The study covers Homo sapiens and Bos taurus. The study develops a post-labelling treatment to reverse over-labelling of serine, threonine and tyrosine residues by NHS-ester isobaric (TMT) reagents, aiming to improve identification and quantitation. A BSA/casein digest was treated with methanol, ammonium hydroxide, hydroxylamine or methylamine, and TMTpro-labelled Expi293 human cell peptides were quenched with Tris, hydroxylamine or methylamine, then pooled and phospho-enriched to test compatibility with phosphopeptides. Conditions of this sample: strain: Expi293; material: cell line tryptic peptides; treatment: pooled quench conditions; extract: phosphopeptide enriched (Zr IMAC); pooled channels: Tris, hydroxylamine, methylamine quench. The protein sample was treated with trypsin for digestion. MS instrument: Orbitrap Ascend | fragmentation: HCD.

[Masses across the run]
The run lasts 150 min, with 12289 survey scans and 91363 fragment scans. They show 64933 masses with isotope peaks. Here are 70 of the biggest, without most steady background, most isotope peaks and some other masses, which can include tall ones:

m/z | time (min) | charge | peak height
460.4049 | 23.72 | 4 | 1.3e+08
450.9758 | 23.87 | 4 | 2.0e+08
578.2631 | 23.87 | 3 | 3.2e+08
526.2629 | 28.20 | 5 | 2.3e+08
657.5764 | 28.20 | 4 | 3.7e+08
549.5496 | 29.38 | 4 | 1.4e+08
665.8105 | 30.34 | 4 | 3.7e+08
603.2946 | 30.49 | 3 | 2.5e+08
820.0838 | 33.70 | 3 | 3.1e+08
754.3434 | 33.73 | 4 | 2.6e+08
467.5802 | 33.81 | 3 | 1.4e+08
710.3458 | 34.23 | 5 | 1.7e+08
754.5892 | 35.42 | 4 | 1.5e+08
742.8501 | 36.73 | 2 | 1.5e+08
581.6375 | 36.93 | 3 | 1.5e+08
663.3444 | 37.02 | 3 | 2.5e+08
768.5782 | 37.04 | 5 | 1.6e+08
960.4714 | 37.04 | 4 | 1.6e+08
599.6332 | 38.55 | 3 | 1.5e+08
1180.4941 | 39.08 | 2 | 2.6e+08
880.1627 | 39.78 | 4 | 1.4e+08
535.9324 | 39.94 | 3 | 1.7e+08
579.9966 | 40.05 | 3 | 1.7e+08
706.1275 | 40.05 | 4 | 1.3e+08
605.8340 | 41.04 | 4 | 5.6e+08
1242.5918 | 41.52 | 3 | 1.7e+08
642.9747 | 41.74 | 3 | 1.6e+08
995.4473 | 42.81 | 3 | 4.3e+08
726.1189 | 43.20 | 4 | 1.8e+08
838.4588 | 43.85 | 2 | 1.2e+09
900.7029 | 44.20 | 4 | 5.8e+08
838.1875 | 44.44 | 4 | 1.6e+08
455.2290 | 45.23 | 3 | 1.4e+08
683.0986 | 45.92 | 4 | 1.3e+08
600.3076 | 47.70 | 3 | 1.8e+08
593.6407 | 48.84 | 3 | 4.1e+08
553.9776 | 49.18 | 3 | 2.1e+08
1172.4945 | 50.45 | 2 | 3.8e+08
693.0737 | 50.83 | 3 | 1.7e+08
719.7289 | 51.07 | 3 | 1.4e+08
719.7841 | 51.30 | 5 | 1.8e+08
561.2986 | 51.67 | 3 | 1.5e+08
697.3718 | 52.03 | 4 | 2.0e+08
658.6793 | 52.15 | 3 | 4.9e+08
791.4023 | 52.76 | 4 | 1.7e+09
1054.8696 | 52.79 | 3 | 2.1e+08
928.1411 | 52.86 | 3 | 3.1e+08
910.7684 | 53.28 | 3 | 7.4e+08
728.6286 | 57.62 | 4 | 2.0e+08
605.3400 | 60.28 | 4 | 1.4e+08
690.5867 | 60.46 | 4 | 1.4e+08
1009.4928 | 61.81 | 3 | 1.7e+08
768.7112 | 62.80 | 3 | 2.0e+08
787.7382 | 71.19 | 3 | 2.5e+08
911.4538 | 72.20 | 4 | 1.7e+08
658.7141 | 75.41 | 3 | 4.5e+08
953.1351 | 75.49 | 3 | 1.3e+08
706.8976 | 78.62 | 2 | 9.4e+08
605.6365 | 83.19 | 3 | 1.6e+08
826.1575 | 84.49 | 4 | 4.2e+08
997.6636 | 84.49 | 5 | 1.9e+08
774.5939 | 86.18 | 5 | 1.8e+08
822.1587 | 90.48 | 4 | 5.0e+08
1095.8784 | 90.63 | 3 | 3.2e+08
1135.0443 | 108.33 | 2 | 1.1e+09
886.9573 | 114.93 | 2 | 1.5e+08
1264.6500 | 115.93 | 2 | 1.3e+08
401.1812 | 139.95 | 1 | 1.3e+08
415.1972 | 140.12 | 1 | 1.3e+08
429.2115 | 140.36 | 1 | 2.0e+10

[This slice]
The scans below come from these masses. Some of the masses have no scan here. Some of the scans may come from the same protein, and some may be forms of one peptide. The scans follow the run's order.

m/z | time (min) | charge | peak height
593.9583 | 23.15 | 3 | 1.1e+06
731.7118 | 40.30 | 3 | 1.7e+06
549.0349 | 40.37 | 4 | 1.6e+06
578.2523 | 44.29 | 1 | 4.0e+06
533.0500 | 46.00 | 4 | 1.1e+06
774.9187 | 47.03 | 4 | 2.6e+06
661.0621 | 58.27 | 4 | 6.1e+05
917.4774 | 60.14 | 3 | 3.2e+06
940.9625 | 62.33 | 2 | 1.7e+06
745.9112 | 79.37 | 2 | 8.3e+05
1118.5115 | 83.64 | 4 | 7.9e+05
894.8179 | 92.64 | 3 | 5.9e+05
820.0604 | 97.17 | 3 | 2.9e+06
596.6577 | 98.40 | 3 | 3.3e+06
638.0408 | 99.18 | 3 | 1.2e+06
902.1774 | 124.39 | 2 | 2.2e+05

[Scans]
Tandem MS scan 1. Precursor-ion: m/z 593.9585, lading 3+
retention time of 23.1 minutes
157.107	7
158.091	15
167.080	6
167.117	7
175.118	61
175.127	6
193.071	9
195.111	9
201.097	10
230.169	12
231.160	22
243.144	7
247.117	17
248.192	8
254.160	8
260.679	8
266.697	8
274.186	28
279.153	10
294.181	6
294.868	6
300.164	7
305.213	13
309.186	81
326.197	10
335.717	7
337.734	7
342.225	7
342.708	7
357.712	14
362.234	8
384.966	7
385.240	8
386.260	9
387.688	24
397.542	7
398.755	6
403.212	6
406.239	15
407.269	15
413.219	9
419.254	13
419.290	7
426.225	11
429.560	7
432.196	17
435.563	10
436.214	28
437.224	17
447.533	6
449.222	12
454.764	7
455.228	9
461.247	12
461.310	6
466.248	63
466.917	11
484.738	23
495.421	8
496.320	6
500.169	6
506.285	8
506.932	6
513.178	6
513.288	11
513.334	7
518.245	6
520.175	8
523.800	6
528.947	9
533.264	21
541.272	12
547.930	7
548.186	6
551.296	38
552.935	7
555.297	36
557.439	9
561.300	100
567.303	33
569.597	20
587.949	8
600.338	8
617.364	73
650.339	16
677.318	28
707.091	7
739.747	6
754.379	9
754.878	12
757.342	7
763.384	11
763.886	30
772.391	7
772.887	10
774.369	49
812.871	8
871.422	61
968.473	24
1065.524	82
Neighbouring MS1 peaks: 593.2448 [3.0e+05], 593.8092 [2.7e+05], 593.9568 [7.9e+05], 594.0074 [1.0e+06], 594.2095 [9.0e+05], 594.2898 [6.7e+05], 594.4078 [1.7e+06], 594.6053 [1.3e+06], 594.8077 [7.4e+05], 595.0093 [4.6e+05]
Peptide call: (+304.21)-RSS(+79.97)PPPPPSGSSSR (highly likely) / (+304.21)-RS(+79.97)SPPPPPSGSSSR (less likely)
Same sequence; the site is what is uncertain.
Source protein: Zinc finger protein 318 (ZNF318, Q5VUA4)
Peak labels (top candidate): 175.118: y1, 436.214: y4, 247.117: y5^2+, 677.318: y7, 774.369: y8, 387.688: y8^2+, 871.422: y9, 968.473: y10, 484.738: y10^2+, 1065.524: y11, 533.264: y11^2+, 461.310: b1, 231.160: b1^2+, 455.228: b5^2+, 157.107: y1-18, 158.091: y1-17, 757.342: y8-17, 617.364: b3-98, 309.186: b3-98^2+, 357.712: b4-98^2+, 406.239: b5-98^2+, 454.764: b6-98^2+, 561.300: precursor-98^3+, 587.949: precursor-18^3+, 167.117: int. PP-28, 195.111: int. PP, 305.213: whole tag

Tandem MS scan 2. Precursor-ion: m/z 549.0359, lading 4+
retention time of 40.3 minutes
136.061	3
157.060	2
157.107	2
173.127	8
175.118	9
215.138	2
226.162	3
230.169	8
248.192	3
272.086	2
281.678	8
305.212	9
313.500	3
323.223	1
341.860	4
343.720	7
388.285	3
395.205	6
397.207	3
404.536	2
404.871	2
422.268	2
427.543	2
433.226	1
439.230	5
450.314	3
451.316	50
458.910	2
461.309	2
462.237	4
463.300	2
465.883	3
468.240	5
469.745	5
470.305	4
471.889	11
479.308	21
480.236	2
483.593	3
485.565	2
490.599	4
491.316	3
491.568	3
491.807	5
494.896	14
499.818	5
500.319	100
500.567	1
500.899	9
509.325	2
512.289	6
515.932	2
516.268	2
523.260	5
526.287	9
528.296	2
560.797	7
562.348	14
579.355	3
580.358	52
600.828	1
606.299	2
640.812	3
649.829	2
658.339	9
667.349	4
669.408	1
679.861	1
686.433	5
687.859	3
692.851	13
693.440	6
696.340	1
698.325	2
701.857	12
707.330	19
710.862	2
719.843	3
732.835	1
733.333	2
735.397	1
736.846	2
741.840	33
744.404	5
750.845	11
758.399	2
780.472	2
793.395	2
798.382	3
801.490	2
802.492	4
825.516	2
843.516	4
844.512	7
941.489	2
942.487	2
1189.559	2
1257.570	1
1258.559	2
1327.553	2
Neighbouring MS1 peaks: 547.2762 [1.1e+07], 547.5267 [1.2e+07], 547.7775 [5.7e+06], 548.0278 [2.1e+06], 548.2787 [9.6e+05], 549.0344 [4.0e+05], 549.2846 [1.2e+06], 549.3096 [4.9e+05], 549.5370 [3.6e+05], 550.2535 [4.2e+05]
Peptide call: (+304.21)-RRS(+79.97)PGLC(+57.02)SDSLEK(+304.21) (almost certain)
Source protein: Zinc finger protein 318 (ZNF318, Q5VUA4)
Peak labels: 451.316: y1, 226.162: y1^2+, 580.358: y2, 693.440: y3, 780.472: y4, 461.309: b1, 469.745: b5^2+, 313.500: b5^3+, 526.287: b6^2+, 606.299: b7^2+, 404.536: b7^3+, 707.330: b9^2+, 471.889: b9^3+, 750.845: b10^2+, 500.899: b10^3+, 562.348: y2-18, 281.678: y2-18^2+, 686.433: b3-98, 343.720: b3-98^2+, 600.828: b8-98^2+, 640.812: b8-18^2+, 658.339: b9-98^2+, 698.325: b9-18^2+, 701.857: b10-98^2+, 741.840: b10-18^2+, 758.399: b11-98^2+, 798.382: b11-18^2+, 305.212: whole tag, 404.871: b7^3+ isotope

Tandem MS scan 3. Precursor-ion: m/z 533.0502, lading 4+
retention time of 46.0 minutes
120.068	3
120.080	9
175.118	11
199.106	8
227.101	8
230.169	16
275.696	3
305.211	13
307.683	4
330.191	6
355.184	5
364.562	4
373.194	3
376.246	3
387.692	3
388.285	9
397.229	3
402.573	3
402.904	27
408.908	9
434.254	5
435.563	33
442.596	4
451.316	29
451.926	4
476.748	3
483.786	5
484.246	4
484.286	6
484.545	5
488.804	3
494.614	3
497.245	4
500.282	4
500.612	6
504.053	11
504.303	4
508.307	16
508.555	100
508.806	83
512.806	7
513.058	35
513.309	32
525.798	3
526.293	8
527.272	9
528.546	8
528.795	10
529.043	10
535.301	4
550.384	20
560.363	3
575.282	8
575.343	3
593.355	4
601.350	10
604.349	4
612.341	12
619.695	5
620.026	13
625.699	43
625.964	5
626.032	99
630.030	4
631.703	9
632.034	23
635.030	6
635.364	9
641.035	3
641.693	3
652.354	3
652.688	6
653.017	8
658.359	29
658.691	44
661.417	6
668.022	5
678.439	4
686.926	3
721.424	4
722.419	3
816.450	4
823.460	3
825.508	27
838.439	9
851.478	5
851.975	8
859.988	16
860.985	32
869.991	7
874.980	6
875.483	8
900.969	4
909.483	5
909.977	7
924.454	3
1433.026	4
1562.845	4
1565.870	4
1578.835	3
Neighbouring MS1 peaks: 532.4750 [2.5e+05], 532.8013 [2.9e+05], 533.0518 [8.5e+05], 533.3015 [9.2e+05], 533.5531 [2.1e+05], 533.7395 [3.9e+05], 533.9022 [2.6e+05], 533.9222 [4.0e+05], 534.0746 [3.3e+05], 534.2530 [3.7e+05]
Peptide call: (+304.21)-ERS(+79.97)K(+304.21)DFQVK(+304.21) (almost certain)
Source protein: Zinc finger protein 318 (ZNF318, Q5VUA4)
Peak labels: 451.316: y1, 550.384: y2, 275.696: y2^2+, 678.439: y3, 825.508: y4, 686.926: y6^2+, 434.254: b1, 435.563: b5^3+, 527.272: b7^3+, 661.417: y3-17, 721.424: y7-98^2+, 330.191: b3-98^2+, 508.555: precursor-98^4+, 528.546: precursor-18^4+, 528.795: precursor-17^4+, 823.460: int. K(+304.21)DFQ, 120.080: imm. F, 305.211: whole tag, 508.806: precursor-98^4+ isotope, 529.043: precursor-17^4+ isotope

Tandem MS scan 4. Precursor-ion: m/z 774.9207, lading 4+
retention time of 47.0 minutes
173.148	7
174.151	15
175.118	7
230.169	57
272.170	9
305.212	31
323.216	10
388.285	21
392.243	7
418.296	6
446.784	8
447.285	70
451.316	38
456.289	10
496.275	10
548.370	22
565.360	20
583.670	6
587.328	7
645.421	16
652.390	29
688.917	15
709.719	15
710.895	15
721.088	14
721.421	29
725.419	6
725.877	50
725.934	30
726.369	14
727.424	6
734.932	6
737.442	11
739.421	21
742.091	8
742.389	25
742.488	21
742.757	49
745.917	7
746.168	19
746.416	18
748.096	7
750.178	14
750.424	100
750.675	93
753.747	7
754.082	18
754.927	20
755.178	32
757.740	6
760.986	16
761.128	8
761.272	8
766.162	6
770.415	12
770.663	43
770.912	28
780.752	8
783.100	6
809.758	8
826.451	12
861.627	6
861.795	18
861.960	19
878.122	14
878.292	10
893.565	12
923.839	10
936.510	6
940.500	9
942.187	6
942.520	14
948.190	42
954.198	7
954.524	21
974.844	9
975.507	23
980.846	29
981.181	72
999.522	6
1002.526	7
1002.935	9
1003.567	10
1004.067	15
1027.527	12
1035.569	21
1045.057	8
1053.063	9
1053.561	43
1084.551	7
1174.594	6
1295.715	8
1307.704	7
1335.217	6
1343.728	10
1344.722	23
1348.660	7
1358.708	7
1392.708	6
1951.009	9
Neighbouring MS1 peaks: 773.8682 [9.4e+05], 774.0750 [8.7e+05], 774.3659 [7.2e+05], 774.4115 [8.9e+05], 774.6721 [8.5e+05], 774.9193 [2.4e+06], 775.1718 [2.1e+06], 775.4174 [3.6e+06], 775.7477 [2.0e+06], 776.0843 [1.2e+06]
Peptide call: (+304.21)-SK(+304.21)S(+79.97)PEK(+304.21)VSSFSNSSSNK(+304.21) (almost certain)
Source protein: Zinc finger protein 318 (ZNF318, Q5VUA4)
Peak labels: 451.316: y1, 565.360: y2, 652.390: y3, 739.421: y4, 826.451: y5, 940.500: y6, 1027.527: y7, 1174.594: y8, 1348.660: y10, 1053.561: y14^2+, 392.243: b1, 496.275: b3^2+, 583.670: b7^3+, 1035.569: b10^2+, 757.740: b12^3+, 1045.057: y14-17^2+, 893.565: b3-98, 447.285: b3-98^2+, 750.424: precursor-98^4+, 770.415: precursor-18^4+, 770.663: precursor-17^4+, 305.212: whole tag, 750.675: precursor-98^4+ isotope, 770.912: precursor-17^4+ isotope

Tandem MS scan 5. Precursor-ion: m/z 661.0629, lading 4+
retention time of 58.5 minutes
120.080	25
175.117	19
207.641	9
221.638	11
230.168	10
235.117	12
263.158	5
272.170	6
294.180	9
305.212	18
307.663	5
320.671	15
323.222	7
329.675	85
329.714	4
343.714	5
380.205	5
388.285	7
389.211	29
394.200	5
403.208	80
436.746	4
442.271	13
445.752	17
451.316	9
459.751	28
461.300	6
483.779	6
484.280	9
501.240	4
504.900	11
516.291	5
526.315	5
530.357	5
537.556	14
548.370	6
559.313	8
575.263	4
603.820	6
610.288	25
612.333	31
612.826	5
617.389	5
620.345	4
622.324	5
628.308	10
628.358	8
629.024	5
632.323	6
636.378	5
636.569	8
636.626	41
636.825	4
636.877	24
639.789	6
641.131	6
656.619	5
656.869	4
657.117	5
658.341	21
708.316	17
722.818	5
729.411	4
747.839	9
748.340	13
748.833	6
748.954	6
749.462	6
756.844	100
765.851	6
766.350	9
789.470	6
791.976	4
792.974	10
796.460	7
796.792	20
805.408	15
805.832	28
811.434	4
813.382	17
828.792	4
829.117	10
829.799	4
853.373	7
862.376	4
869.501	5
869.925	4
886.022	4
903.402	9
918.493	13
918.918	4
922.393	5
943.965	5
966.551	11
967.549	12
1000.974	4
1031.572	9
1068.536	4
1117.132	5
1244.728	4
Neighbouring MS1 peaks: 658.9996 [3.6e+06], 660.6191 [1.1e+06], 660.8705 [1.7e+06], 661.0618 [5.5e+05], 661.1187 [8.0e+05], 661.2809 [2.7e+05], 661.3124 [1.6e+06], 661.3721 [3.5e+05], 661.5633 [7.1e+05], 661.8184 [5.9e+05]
Peptide call: (+304.21)-HTDFLLPHERAS(+79.97)QDGSGFSR (almost certain)
Source protein: Zinc finger protein 318 (ZNF318, Q5VUA4)
Peak labels: 175.117: y1, 610.288: y6, 853.373: y8, 805.832: y14^2+, 537.556: y14^3+, 862.376: y15^2+, 918.918: y16^2+, 442.271: b1, 221.638: b1^2+, 658.341: b3, 329.675: b3^2+, 805.408: b4, 403.208: b4^2+, 918.493: b5, 459.751: b5^2+, 1031.572: b6, 516.291: b6^2+, 811.434: b11^2+, 922.393: y9-98, 575.263: y11-98^2+, 639.789: y12-98^2+, 708.316: y13-98^2+, 756.844: y14-98^2+, 813.382: y15-98^2+, 869.925: y16-98^2+, 1000.974: y18-98^2+, 263.158: b2-18^2+, 320.671: b3-18^2+, 394.200: b4-18^2+, 636.569: precursor-98^4+, 235.117: int. PH, 120.080: imm. F, 305.212: whole tag, 636.825: precursor-98^4+ isotope

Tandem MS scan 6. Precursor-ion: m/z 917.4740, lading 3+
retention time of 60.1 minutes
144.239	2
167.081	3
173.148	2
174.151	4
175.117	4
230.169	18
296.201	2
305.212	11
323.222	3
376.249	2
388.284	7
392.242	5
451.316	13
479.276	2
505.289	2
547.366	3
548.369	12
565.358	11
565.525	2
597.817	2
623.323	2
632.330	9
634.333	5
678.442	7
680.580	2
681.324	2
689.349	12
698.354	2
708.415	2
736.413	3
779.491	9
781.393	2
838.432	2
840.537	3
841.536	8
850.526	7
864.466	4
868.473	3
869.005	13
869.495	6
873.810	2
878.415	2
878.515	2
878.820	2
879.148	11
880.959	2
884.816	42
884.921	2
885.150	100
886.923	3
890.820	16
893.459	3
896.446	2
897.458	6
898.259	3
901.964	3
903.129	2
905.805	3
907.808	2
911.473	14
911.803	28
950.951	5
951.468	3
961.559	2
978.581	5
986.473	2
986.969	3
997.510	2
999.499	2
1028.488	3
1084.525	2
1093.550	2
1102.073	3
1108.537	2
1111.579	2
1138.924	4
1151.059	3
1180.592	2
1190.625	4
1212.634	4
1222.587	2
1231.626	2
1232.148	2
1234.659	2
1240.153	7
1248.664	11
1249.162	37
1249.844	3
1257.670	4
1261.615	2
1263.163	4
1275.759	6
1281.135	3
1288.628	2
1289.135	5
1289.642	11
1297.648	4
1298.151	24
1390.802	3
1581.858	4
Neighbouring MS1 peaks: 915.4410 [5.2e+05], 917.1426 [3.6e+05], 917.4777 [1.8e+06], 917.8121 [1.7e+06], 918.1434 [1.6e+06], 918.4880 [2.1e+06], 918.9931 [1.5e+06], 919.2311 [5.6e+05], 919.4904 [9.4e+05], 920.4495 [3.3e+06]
Peptide call: (+304.21)-SSSGLQSSRS(+79.97)NPSIQATLNK(+304.21) (more likely than not) / (+304.21)-SSSGLQS(+79.97)SRSNPSIQATLNK(+304.21) (less likely) / (+304.21)-SSSGLQSS(+79.97)RSNPSIQATLNK(+304.21) (less likely)
Same sequence; the site is what is uncertain.
Source protein: CREB-regulated transcription coactivator 3 (CRTC3, Q6UUV7)
Peak labels (top candidate): 451.316: y1, 565.358: y2, 678.442: y3, 779.491: y4, 850.526: y5, 978.581: y6, 1275.759: y9, 392.242: b1, 479.276: b2, 623.323: b4, 736.413: b5, 864.466: b6, 597.817: b9^2+, 681.324: b10^2+, 886.923: b14^2+, 950.951: b15^2+, 986.473: b16^2+, 1093.550: b18^2+, 961.559: y6-17, 999.499: y15-17^2+, 632.330: b10-98^2+, 689.349: b11-98^2+, 781.393: b13-98^2+, 878.415: b14-17^2+, 901.964: b15-98^2+, 1028.488: b17-17^2+, 1084.525: b18-18^2+, 708.415: a5, 884.816: precursor-98^3+, 911.473: precursor-18^3+, 911.803: precursor-17^3+, 305.212: whole tag, 885.150: precursor-98^3+ isotope, 986.969: b16^2+ isotope

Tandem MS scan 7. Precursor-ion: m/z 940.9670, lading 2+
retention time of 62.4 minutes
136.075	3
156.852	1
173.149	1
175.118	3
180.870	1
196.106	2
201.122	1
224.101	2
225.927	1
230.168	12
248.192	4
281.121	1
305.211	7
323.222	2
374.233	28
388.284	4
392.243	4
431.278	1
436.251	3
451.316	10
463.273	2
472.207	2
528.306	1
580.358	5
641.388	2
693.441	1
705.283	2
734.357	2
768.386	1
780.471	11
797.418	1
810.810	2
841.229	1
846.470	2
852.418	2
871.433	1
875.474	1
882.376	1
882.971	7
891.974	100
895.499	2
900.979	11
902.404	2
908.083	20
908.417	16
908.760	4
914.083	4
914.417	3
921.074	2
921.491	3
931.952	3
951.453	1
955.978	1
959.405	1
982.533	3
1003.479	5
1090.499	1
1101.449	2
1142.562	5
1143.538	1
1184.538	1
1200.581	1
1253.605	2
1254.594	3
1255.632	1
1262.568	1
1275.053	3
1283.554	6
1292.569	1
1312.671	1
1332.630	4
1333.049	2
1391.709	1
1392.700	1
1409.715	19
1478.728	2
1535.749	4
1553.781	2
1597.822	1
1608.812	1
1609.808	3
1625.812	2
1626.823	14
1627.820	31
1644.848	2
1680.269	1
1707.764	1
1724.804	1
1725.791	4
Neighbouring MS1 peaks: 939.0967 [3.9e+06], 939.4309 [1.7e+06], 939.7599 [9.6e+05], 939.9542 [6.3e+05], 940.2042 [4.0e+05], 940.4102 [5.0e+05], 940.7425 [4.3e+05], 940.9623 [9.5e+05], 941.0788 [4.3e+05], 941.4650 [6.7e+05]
Against scan 2, the neutral mass is about 312.20 Da lighter. The peaks in common include that scan's y1, y2, y3 and y4.
Peptide call: (+304.21)-S(+79.97)PGLC(+57.02)SDSLEK(+304.21) (almost certain)
Source protein: Zinc finger protein 318 (ZNF318, Q5VUA4)
Peak labels: 451.316: y1, 580.358: y2, 693.441: y3, 780.471: y4, 895.499: y5, 982.533: y6, 1142.562: y7, 1255.632: y8, 1312.671: y9, 1409.715: y10, 472.207: b1, 1101.449: b7, 1391.709: y10-18, 1392.700: y10-17, 528.306: b3-98, 641.388: b4-98, 1003.479: b7-98, 1090.499: b8-98, 1283.554: b9-18, 1332.630: b10-98, 891.974: precursor-98^2+, 931.952: precursor-18^2+, 201.122: int. SL, 305.211: whole tag

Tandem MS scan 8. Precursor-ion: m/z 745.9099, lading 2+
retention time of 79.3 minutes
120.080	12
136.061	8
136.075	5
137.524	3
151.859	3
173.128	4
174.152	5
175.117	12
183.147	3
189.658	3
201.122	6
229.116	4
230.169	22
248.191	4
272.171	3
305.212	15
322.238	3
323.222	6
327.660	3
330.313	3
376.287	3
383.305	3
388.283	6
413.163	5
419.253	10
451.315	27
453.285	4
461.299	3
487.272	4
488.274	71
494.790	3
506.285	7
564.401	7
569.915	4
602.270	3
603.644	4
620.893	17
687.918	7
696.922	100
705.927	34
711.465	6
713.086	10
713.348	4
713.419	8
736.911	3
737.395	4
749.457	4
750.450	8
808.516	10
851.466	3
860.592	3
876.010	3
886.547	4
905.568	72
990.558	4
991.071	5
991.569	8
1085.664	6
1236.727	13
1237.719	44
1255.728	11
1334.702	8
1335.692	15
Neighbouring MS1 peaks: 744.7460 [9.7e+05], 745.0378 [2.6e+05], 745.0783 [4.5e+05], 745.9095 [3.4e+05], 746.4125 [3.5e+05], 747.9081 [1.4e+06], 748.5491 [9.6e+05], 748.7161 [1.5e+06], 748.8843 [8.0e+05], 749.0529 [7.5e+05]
Peptide call: (+304.21)-NS(+79.97)PPFLK(+304.21) (almost certain)
Source protein: Zinc finger protein 318 (ZNF318, Q5VUA4)
Peak labels: 451.315: y1, 564.401: y2, 711.465: y3, 808.516: y4, 905.568: y5, 453.285: y5^2+, 419.253: b1, 488.274: b2-98, 696.922: precursor-98^2+, 737.395: precursor-17^2+, 120.080: imm. F, 305.212: whole tag

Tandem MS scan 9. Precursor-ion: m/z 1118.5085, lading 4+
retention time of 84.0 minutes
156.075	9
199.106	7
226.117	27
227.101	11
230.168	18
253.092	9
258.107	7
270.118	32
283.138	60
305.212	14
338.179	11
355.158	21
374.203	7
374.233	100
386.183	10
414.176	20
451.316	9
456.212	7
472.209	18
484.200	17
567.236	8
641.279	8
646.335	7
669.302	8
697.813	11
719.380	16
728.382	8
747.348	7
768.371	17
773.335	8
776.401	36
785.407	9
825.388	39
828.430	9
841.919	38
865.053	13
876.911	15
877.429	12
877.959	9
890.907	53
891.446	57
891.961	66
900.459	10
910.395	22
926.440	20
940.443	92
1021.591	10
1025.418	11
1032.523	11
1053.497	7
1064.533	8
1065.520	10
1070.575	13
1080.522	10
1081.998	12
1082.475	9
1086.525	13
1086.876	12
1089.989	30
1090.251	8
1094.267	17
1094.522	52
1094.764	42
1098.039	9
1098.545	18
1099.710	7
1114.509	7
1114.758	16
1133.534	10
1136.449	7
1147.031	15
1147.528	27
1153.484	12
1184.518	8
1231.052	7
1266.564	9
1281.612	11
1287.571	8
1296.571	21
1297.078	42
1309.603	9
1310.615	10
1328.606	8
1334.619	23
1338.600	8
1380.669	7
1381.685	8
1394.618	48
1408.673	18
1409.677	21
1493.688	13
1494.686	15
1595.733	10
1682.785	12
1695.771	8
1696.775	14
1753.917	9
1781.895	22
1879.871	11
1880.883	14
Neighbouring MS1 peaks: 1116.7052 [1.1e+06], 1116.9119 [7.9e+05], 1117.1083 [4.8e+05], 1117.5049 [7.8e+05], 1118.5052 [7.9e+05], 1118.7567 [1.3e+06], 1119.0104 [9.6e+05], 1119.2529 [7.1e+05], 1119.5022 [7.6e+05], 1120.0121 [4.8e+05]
Peptide call: (+304.21)-S(+79.97)PPREQVIEDNMVPQGMPEQETTVGAIQDHTESSVHN (almost certain)
Source protein: Zinc finger protein 318 (ZNF318, Q5VUA4)
Peak labels: 270.118: y2, 456.212: y4, 773.335: y7, 910.395: y8, 1025.418: y9, 1153.484: y10, 1266.564: y11, 669.302: y12^2+, 1394.618: y13, 697.813: y13^2+, 1493.688: y14, 747.348: y14^2+, 1695.771: y16, 1089.989: y20^2+, 1296.571: y24^2+, 1696.775: y31^2+, 472.209: b1, 646.335: b8^2+, 768.371: b10^2+, 825.388: b11^2+, 890.907: b12^2+, 1879.871: b13, 940.443: b13^2+, 1147.031: b17^2+, 253.092: y2-17, 1136.449: y10-17, 1287.571: y24-18^2+, 719.380: b10-98^2+, 776.401: b11-98^2+, 841.919: b12-98^2+, 1781.895: b13-98, 891.446: b13-98^2+, 1032.523: b16-98^2+, 1098.039: b17-98^2+, 199.106: int. PE-28, 226.117: int. PQ, 227.101: int. PE, 258.107: int. EQ, 283.138: int. PQG, 355.158: int. PEQ, 414.176: int. PQGM, 484.200: int. PEQE, 305.212: whole tag, 1098.545: b17-98^2+ isotope, 1147.528: b17^2+ isotope, 1297.078: y24^2+ isotope, 1494.686: y14 isotope, 1880.883: b13 isotope

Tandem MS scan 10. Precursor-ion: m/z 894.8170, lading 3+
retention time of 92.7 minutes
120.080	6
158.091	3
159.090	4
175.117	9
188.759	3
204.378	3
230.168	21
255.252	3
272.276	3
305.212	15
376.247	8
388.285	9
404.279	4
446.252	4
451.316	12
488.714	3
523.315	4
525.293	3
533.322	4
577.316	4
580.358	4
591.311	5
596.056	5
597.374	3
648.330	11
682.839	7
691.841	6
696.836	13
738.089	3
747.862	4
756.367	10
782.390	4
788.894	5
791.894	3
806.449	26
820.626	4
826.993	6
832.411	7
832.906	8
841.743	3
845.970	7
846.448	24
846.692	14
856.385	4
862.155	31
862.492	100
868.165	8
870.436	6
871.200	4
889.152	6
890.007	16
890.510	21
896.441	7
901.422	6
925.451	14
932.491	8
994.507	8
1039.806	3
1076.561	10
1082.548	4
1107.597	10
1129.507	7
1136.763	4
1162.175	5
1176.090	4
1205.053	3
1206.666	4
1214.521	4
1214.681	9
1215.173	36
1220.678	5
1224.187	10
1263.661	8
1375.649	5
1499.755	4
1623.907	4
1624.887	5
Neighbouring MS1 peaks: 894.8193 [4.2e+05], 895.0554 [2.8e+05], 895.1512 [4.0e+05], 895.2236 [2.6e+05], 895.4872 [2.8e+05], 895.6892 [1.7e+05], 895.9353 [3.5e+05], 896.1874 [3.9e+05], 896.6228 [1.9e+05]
Peptide call: (+304.21)-AFGGEEVILK(+304.21)GS(+79.97)PEEK(+304.21) (almost certain)
Source protein: Zinc finger protein 318 (ZNF318, Q5VUA4)
Peak labels: 451.316: y1, 580.358: y2, 806.449: y4, 376.247: b1, 523.315: b2, 994.507: b7, 1107.597: b8, 1220.678: b9, 826.993: b10^2+, 932.491: y6-98, 890.007: b12-98^2+, 862.155: precursor-98^3+, 889.152: precursor-17^3+, 120.080: imm. F, 305.212: whole tag, 890.510: b12-98^2+ isotope

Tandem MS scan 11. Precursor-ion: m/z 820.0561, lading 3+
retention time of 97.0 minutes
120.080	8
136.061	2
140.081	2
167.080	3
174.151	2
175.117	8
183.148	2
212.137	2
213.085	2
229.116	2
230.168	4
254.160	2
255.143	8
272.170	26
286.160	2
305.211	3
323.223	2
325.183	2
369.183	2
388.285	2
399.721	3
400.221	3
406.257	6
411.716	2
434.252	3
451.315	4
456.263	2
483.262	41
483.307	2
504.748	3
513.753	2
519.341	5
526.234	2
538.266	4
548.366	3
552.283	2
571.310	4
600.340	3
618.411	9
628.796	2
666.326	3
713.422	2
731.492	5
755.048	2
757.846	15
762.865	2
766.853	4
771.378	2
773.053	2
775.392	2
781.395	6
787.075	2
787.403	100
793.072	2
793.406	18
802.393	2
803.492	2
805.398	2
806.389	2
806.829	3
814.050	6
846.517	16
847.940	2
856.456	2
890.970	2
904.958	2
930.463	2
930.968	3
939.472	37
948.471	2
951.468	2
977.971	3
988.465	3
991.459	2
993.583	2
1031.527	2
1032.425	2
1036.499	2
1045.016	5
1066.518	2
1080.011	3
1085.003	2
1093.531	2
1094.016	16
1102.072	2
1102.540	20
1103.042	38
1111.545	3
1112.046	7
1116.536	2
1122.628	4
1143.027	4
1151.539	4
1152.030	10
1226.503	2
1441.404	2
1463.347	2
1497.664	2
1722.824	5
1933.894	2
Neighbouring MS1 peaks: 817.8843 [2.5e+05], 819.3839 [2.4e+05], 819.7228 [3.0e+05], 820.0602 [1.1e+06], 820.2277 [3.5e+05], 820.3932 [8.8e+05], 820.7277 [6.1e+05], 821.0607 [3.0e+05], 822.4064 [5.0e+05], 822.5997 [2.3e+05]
Peptide call: (+304.21)-TLVLDFETEGERNS(+79.97)PNPR (almost certain)
Source protein: Zinc finger protein 318 (ZNF318, Q5VUA4)
Peak labels: 175.117: y1, 272.170: y2, 483.262: y4, 806.829: y13^2+, 406.257: b1, 519.341: b2, 618.411: b3, 731.492: b4, 846.517: b5, 993.583: b6, 1122.628: b7, 847.940: b12^2+, 904.958: b13^2+, 988.465: b14^2+, 1094.016: b16^2+, 254.160: y2-18, 255.143: y2-17, 369.183: y3-17, 552.283: y5-98, 666.326: y6-98, 411.716: y7-98^2+, 951.468: y8-98, 1032.425: y8-17, 504.748: y9-98^2+, 757.846: y13-98^2+, 977.971: y17-98^2+, 939.472: b14-98^2+, 1045.016: b16-98^2+, 1085.003: b16-18^2+, 787.403: precursor-98^3+, 814.050: precursor-18^3+, 229.116: int. LD, 120.080: imm. F, 305.211: whole tag

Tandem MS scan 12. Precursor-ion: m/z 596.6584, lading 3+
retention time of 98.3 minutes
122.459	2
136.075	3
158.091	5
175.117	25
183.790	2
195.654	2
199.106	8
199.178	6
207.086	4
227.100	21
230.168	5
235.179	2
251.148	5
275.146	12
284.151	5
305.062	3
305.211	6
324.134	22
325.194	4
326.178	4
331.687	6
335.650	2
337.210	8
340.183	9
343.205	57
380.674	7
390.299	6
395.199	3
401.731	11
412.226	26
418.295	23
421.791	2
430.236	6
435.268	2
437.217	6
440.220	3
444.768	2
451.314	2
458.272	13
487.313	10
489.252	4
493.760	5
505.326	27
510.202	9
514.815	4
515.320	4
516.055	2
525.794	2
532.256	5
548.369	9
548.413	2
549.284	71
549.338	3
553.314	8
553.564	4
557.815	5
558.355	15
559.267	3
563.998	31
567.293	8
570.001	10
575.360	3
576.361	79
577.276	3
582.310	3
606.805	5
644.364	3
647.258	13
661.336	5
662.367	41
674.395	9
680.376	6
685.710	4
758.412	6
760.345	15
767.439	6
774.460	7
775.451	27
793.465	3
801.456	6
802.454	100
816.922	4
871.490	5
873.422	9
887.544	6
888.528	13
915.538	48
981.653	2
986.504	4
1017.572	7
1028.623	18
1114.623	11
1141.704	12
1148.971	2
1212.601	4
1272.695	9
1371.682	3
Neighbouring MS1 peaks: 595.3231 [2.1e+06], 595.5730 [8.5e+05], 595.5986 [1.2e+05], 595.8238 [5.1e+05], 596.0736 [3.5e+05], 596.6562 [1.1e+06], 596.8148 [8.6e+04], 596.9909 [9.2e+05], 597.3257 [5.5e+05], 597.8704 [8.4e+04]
Peptide call: (+304.21)-ISAPELLLHS(+79.97)PAR (almost certain)
Source protein: Zinc finger protein 318 (ZNF318, Q5VUA4)
Peak labels: 175.117: y1, 343.205: y3, 510.202: y4, 647.258: y5, 324.134: y5^2+, 760.345: y6, 380.674: y6^2+, 873.422: y7, 437.217: y7^2+, 986.504: y8, 493.760: y8^2+, 1212.601: y10, 606.805: y10^2+, 418.295: b1, 505.326: b2, 576.361: b3, 802.454: b5, 915.538: b6, 1028.623: b7, 1141.704: b8, 158.091: y1-17, 325.194: y3-18, 326.178: y3-17, 412.226: y4-98, 549.284: y5-98, 275.146: y5-98^2+, 662.367: y6-98, 331.687: y6-98^2+, 775.451: y7-98, 888.528: y8-98, 444.768: y8-98^2+, 1017.572: y9-98, 1114.623: y10-98, 557.815: y10-98^2+, 1272.695: y12-98, 487.313: b2-18, 558.355: b3-18, 674.395: b10-98^2+, 390.299: a1, 548.369: a3, 774.460: a5, 887.544: a6, 563.998: precursor-98^3+, 199.106: int. PE-28, 227.100: int. PE, 251.148: int. LH, 305.062: int. HS(+79.97), 340.183: int. PEL, 305.211: whole tag

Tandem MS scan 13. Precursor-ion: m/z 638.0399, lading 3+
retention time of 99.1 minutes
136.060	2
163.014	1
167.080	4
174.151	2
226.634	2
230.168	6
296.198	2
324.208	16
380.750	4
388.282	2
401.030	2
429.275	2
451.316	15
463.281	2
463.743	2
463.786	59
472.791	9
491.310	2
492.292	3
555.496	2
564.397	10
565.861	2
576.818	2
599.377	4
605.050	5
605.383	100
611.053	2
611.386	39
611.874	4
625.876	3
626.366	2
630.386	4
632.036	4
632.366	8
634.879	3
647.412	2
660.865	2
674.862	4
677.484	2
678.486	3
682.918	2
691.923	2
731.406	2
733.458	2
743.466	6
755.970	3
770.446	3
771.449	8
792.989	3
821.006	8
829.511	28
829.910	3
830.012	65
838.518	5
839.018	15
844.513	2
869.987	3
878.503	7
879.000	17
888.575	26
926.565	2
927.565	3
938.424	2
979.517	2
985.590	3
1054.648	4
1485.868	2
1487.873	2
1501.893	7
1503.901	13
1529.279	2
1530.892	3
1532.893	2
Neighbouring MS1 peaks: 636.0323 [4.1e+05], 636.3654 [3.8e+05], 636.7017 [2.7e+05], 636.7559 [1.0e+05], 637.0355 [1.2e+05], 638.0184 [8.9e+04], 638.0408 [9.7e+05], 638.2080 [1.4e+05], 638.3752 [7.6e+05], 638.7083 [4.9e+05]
Peptide call: (+304.21)-SVRIPS(+79.97)PNILK(+304.21) (almost certain)
Source protein: Zinc finger protein 318 (ZNF318, Q5VUA4)
Peak labels: 451.316: y1, 564.397: y2, 677.484: y3, 888.575: y5, 576.818: y7^2+, 491.310: b2, 647.412: b3, 324.208: b3^2+, 380.750: b4^2+, 429.275: b5^2+, 674.862: b9^2+, 731.406: b10^2+, 1054.648: y7-98, 630.386: b3-17, 743.466: b4-17, 926.565: b6-98, 463.786: b6-98^2+, 625.876: b9-98^2+, 605.383: precursor-98^3+, 632.036: precursor-18^3+, 632.366: precursor-17^3+

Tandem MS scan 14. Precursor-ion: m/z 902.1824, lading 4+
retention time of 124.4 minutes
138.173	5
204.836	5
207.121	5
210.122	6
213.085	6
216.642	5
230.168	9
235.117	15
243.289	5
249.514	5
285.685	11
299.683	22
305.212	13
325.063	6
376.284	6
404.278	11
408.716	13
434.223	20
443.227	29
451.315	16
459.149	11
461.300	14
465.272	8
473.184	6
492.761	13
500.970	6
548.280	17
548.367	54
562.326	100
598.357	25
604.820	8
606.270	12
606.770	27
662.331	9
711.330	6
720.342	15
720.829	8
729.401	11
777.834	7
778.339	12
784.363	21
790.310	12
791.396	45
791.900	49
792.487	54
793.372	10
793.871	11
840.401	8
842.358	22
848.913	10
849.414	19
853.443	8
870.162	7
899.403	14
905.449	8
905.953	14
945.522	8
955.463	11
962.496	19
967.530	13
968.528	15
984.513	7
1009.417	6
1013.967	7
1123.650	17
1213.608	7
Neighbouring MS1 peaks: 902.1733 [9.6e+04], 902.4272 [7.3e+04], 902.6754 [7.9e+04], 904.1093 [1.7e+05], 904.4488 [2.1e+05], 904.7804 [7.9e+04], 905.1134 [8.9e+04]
Peptide call: (+304.21)-VGHMSS(+79.97)VELDDELLDPDMDPPHPFPK(+304.21) (highly likely) / (+304.21)-VGHMS(+79.97)SVELDDELLDPDMDPPHPFPK(+304.21) (less likely)
Same sequence; the site is what is uncertain.
Source protein: H(+)/Cl(-) exchange transporter 7 (CLCN7, P51798)
Peak labels (top candidate): 451.315: y1, 548.367: y2, 792.487: y4, 465.272: y5^2+, 1123.650: y7, 562.326: y7^2+, 791.396: y11^2+, 848.913: y12^2+, 905.449: y13^2+, 404.278: b1, 461.300: b2, 598.357: b3, 299.683: b3^2+, 729.401: b4, 408.716: b5^2+, 606.270: b8^2+, 777.834: b11^2+, 842.358: b12^2+, 840.401: y12-17^2+, 443.227: b6-98^2+, 984.513: b7-98, 492.761: b7-98^2+, 793.372: b12-98^2+, 376.284: a1, 207.121: int. PH-28, 213.085: int. DP, 235.117: int. PH, 459.149: int. DPDM, 473.184: int. ELDD, 305.212: whole tag, 778.339: b11^2+ isotope, 791.900: y11^2+ isotope, 793.871: b12-98^2+ isotope, 849.414: y12^2+ isotope, 905.953: y13^2+ isotope

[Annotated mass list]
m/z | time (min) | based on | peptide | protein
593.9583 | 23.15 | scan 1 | (+304.21)-RSS(+79.97)PPPPPSGSSSR (site uncertain) | ZNF318
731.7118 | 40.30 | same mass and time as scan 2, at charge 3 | (+304.21)-RRS(+79.97)PGLC(+57.02)SDSLEK(+304.21) | ZNF318
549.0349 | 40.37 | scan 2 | (+304.21)-RRS(+79.97)PGLC(+57.02)SDSLEK(+304.21) | ZNF318
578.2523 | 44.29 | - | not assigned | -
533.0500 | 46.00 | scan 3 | (+304.21)-ERS(+79.97)K(+304.21)DFQVK(+304.21) | ZNF318
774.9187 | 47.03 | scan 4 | (+304.21)-SK(+304.21)S(+79.97)PEK(+304.21)VSSFSNSSSNK(+304.21) | ZNF318
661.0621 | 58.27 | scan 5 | (+304.21)-HTDFLLPHERAS(+79.97)QDGSGFSR | ZNF318
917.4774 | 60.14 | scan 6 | (+304.21)-SSSGLQSSRS(+79.97)NPSIQATLNK(+304.21) (site uncertain) | CRTC3
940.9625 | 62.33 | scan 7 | (+304.21)-S(+79.97)PGLC(+57.02)SDSLEK(+304.21) | ZNF318
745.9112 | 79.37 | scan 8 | (+304.21)-NS(+79.97)PPFLK(+304.21) | ZNF318
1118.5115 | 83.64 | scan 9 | (+304.21)-S(+79.97)PPREQVIEDNMVPQGMPEQETTVGAIQDHTESSVHN | ZNF318
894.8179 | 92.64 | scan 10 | (+304.21)-AFGGEEVILK(+304.21)GS(+79.97)PEEK(+304.21) | ZNF318
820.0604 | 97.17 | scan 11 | (+304.21)-TLVLDFETEGERNS(+79.97)PNPR | ZNF318
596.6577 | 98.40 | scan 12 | (+304.21)-ISAPELLLHS(+79.97)PAR | ZNF318
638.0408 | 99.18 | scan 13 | (+304.21)-SVRIPS(+79.97)PNILK(+304.21) | ZNF318
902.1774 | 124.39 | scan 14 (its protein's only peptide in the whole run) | (+304.21)-VGHMSS(+79.97)VELDDELLDPDMDPPHPFPK(+304.21) (site uncertain) | CLCN7 (rests on one peptide)

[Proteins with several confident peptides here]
- Scans 1, 2, 3, 4, 5, 7, 8, 9, 10, 11, 12 and 13: 12 peptides of Zinc finger protein 318 (ZNF318, Q5VUA4). These scans cover residues 38-51, 134-146, 490-509, 708-714, 1008-1024, 1409-1424, 1887-1899, 1943-1951, 2078-2106 and 2243-2279 of its 2279 residues.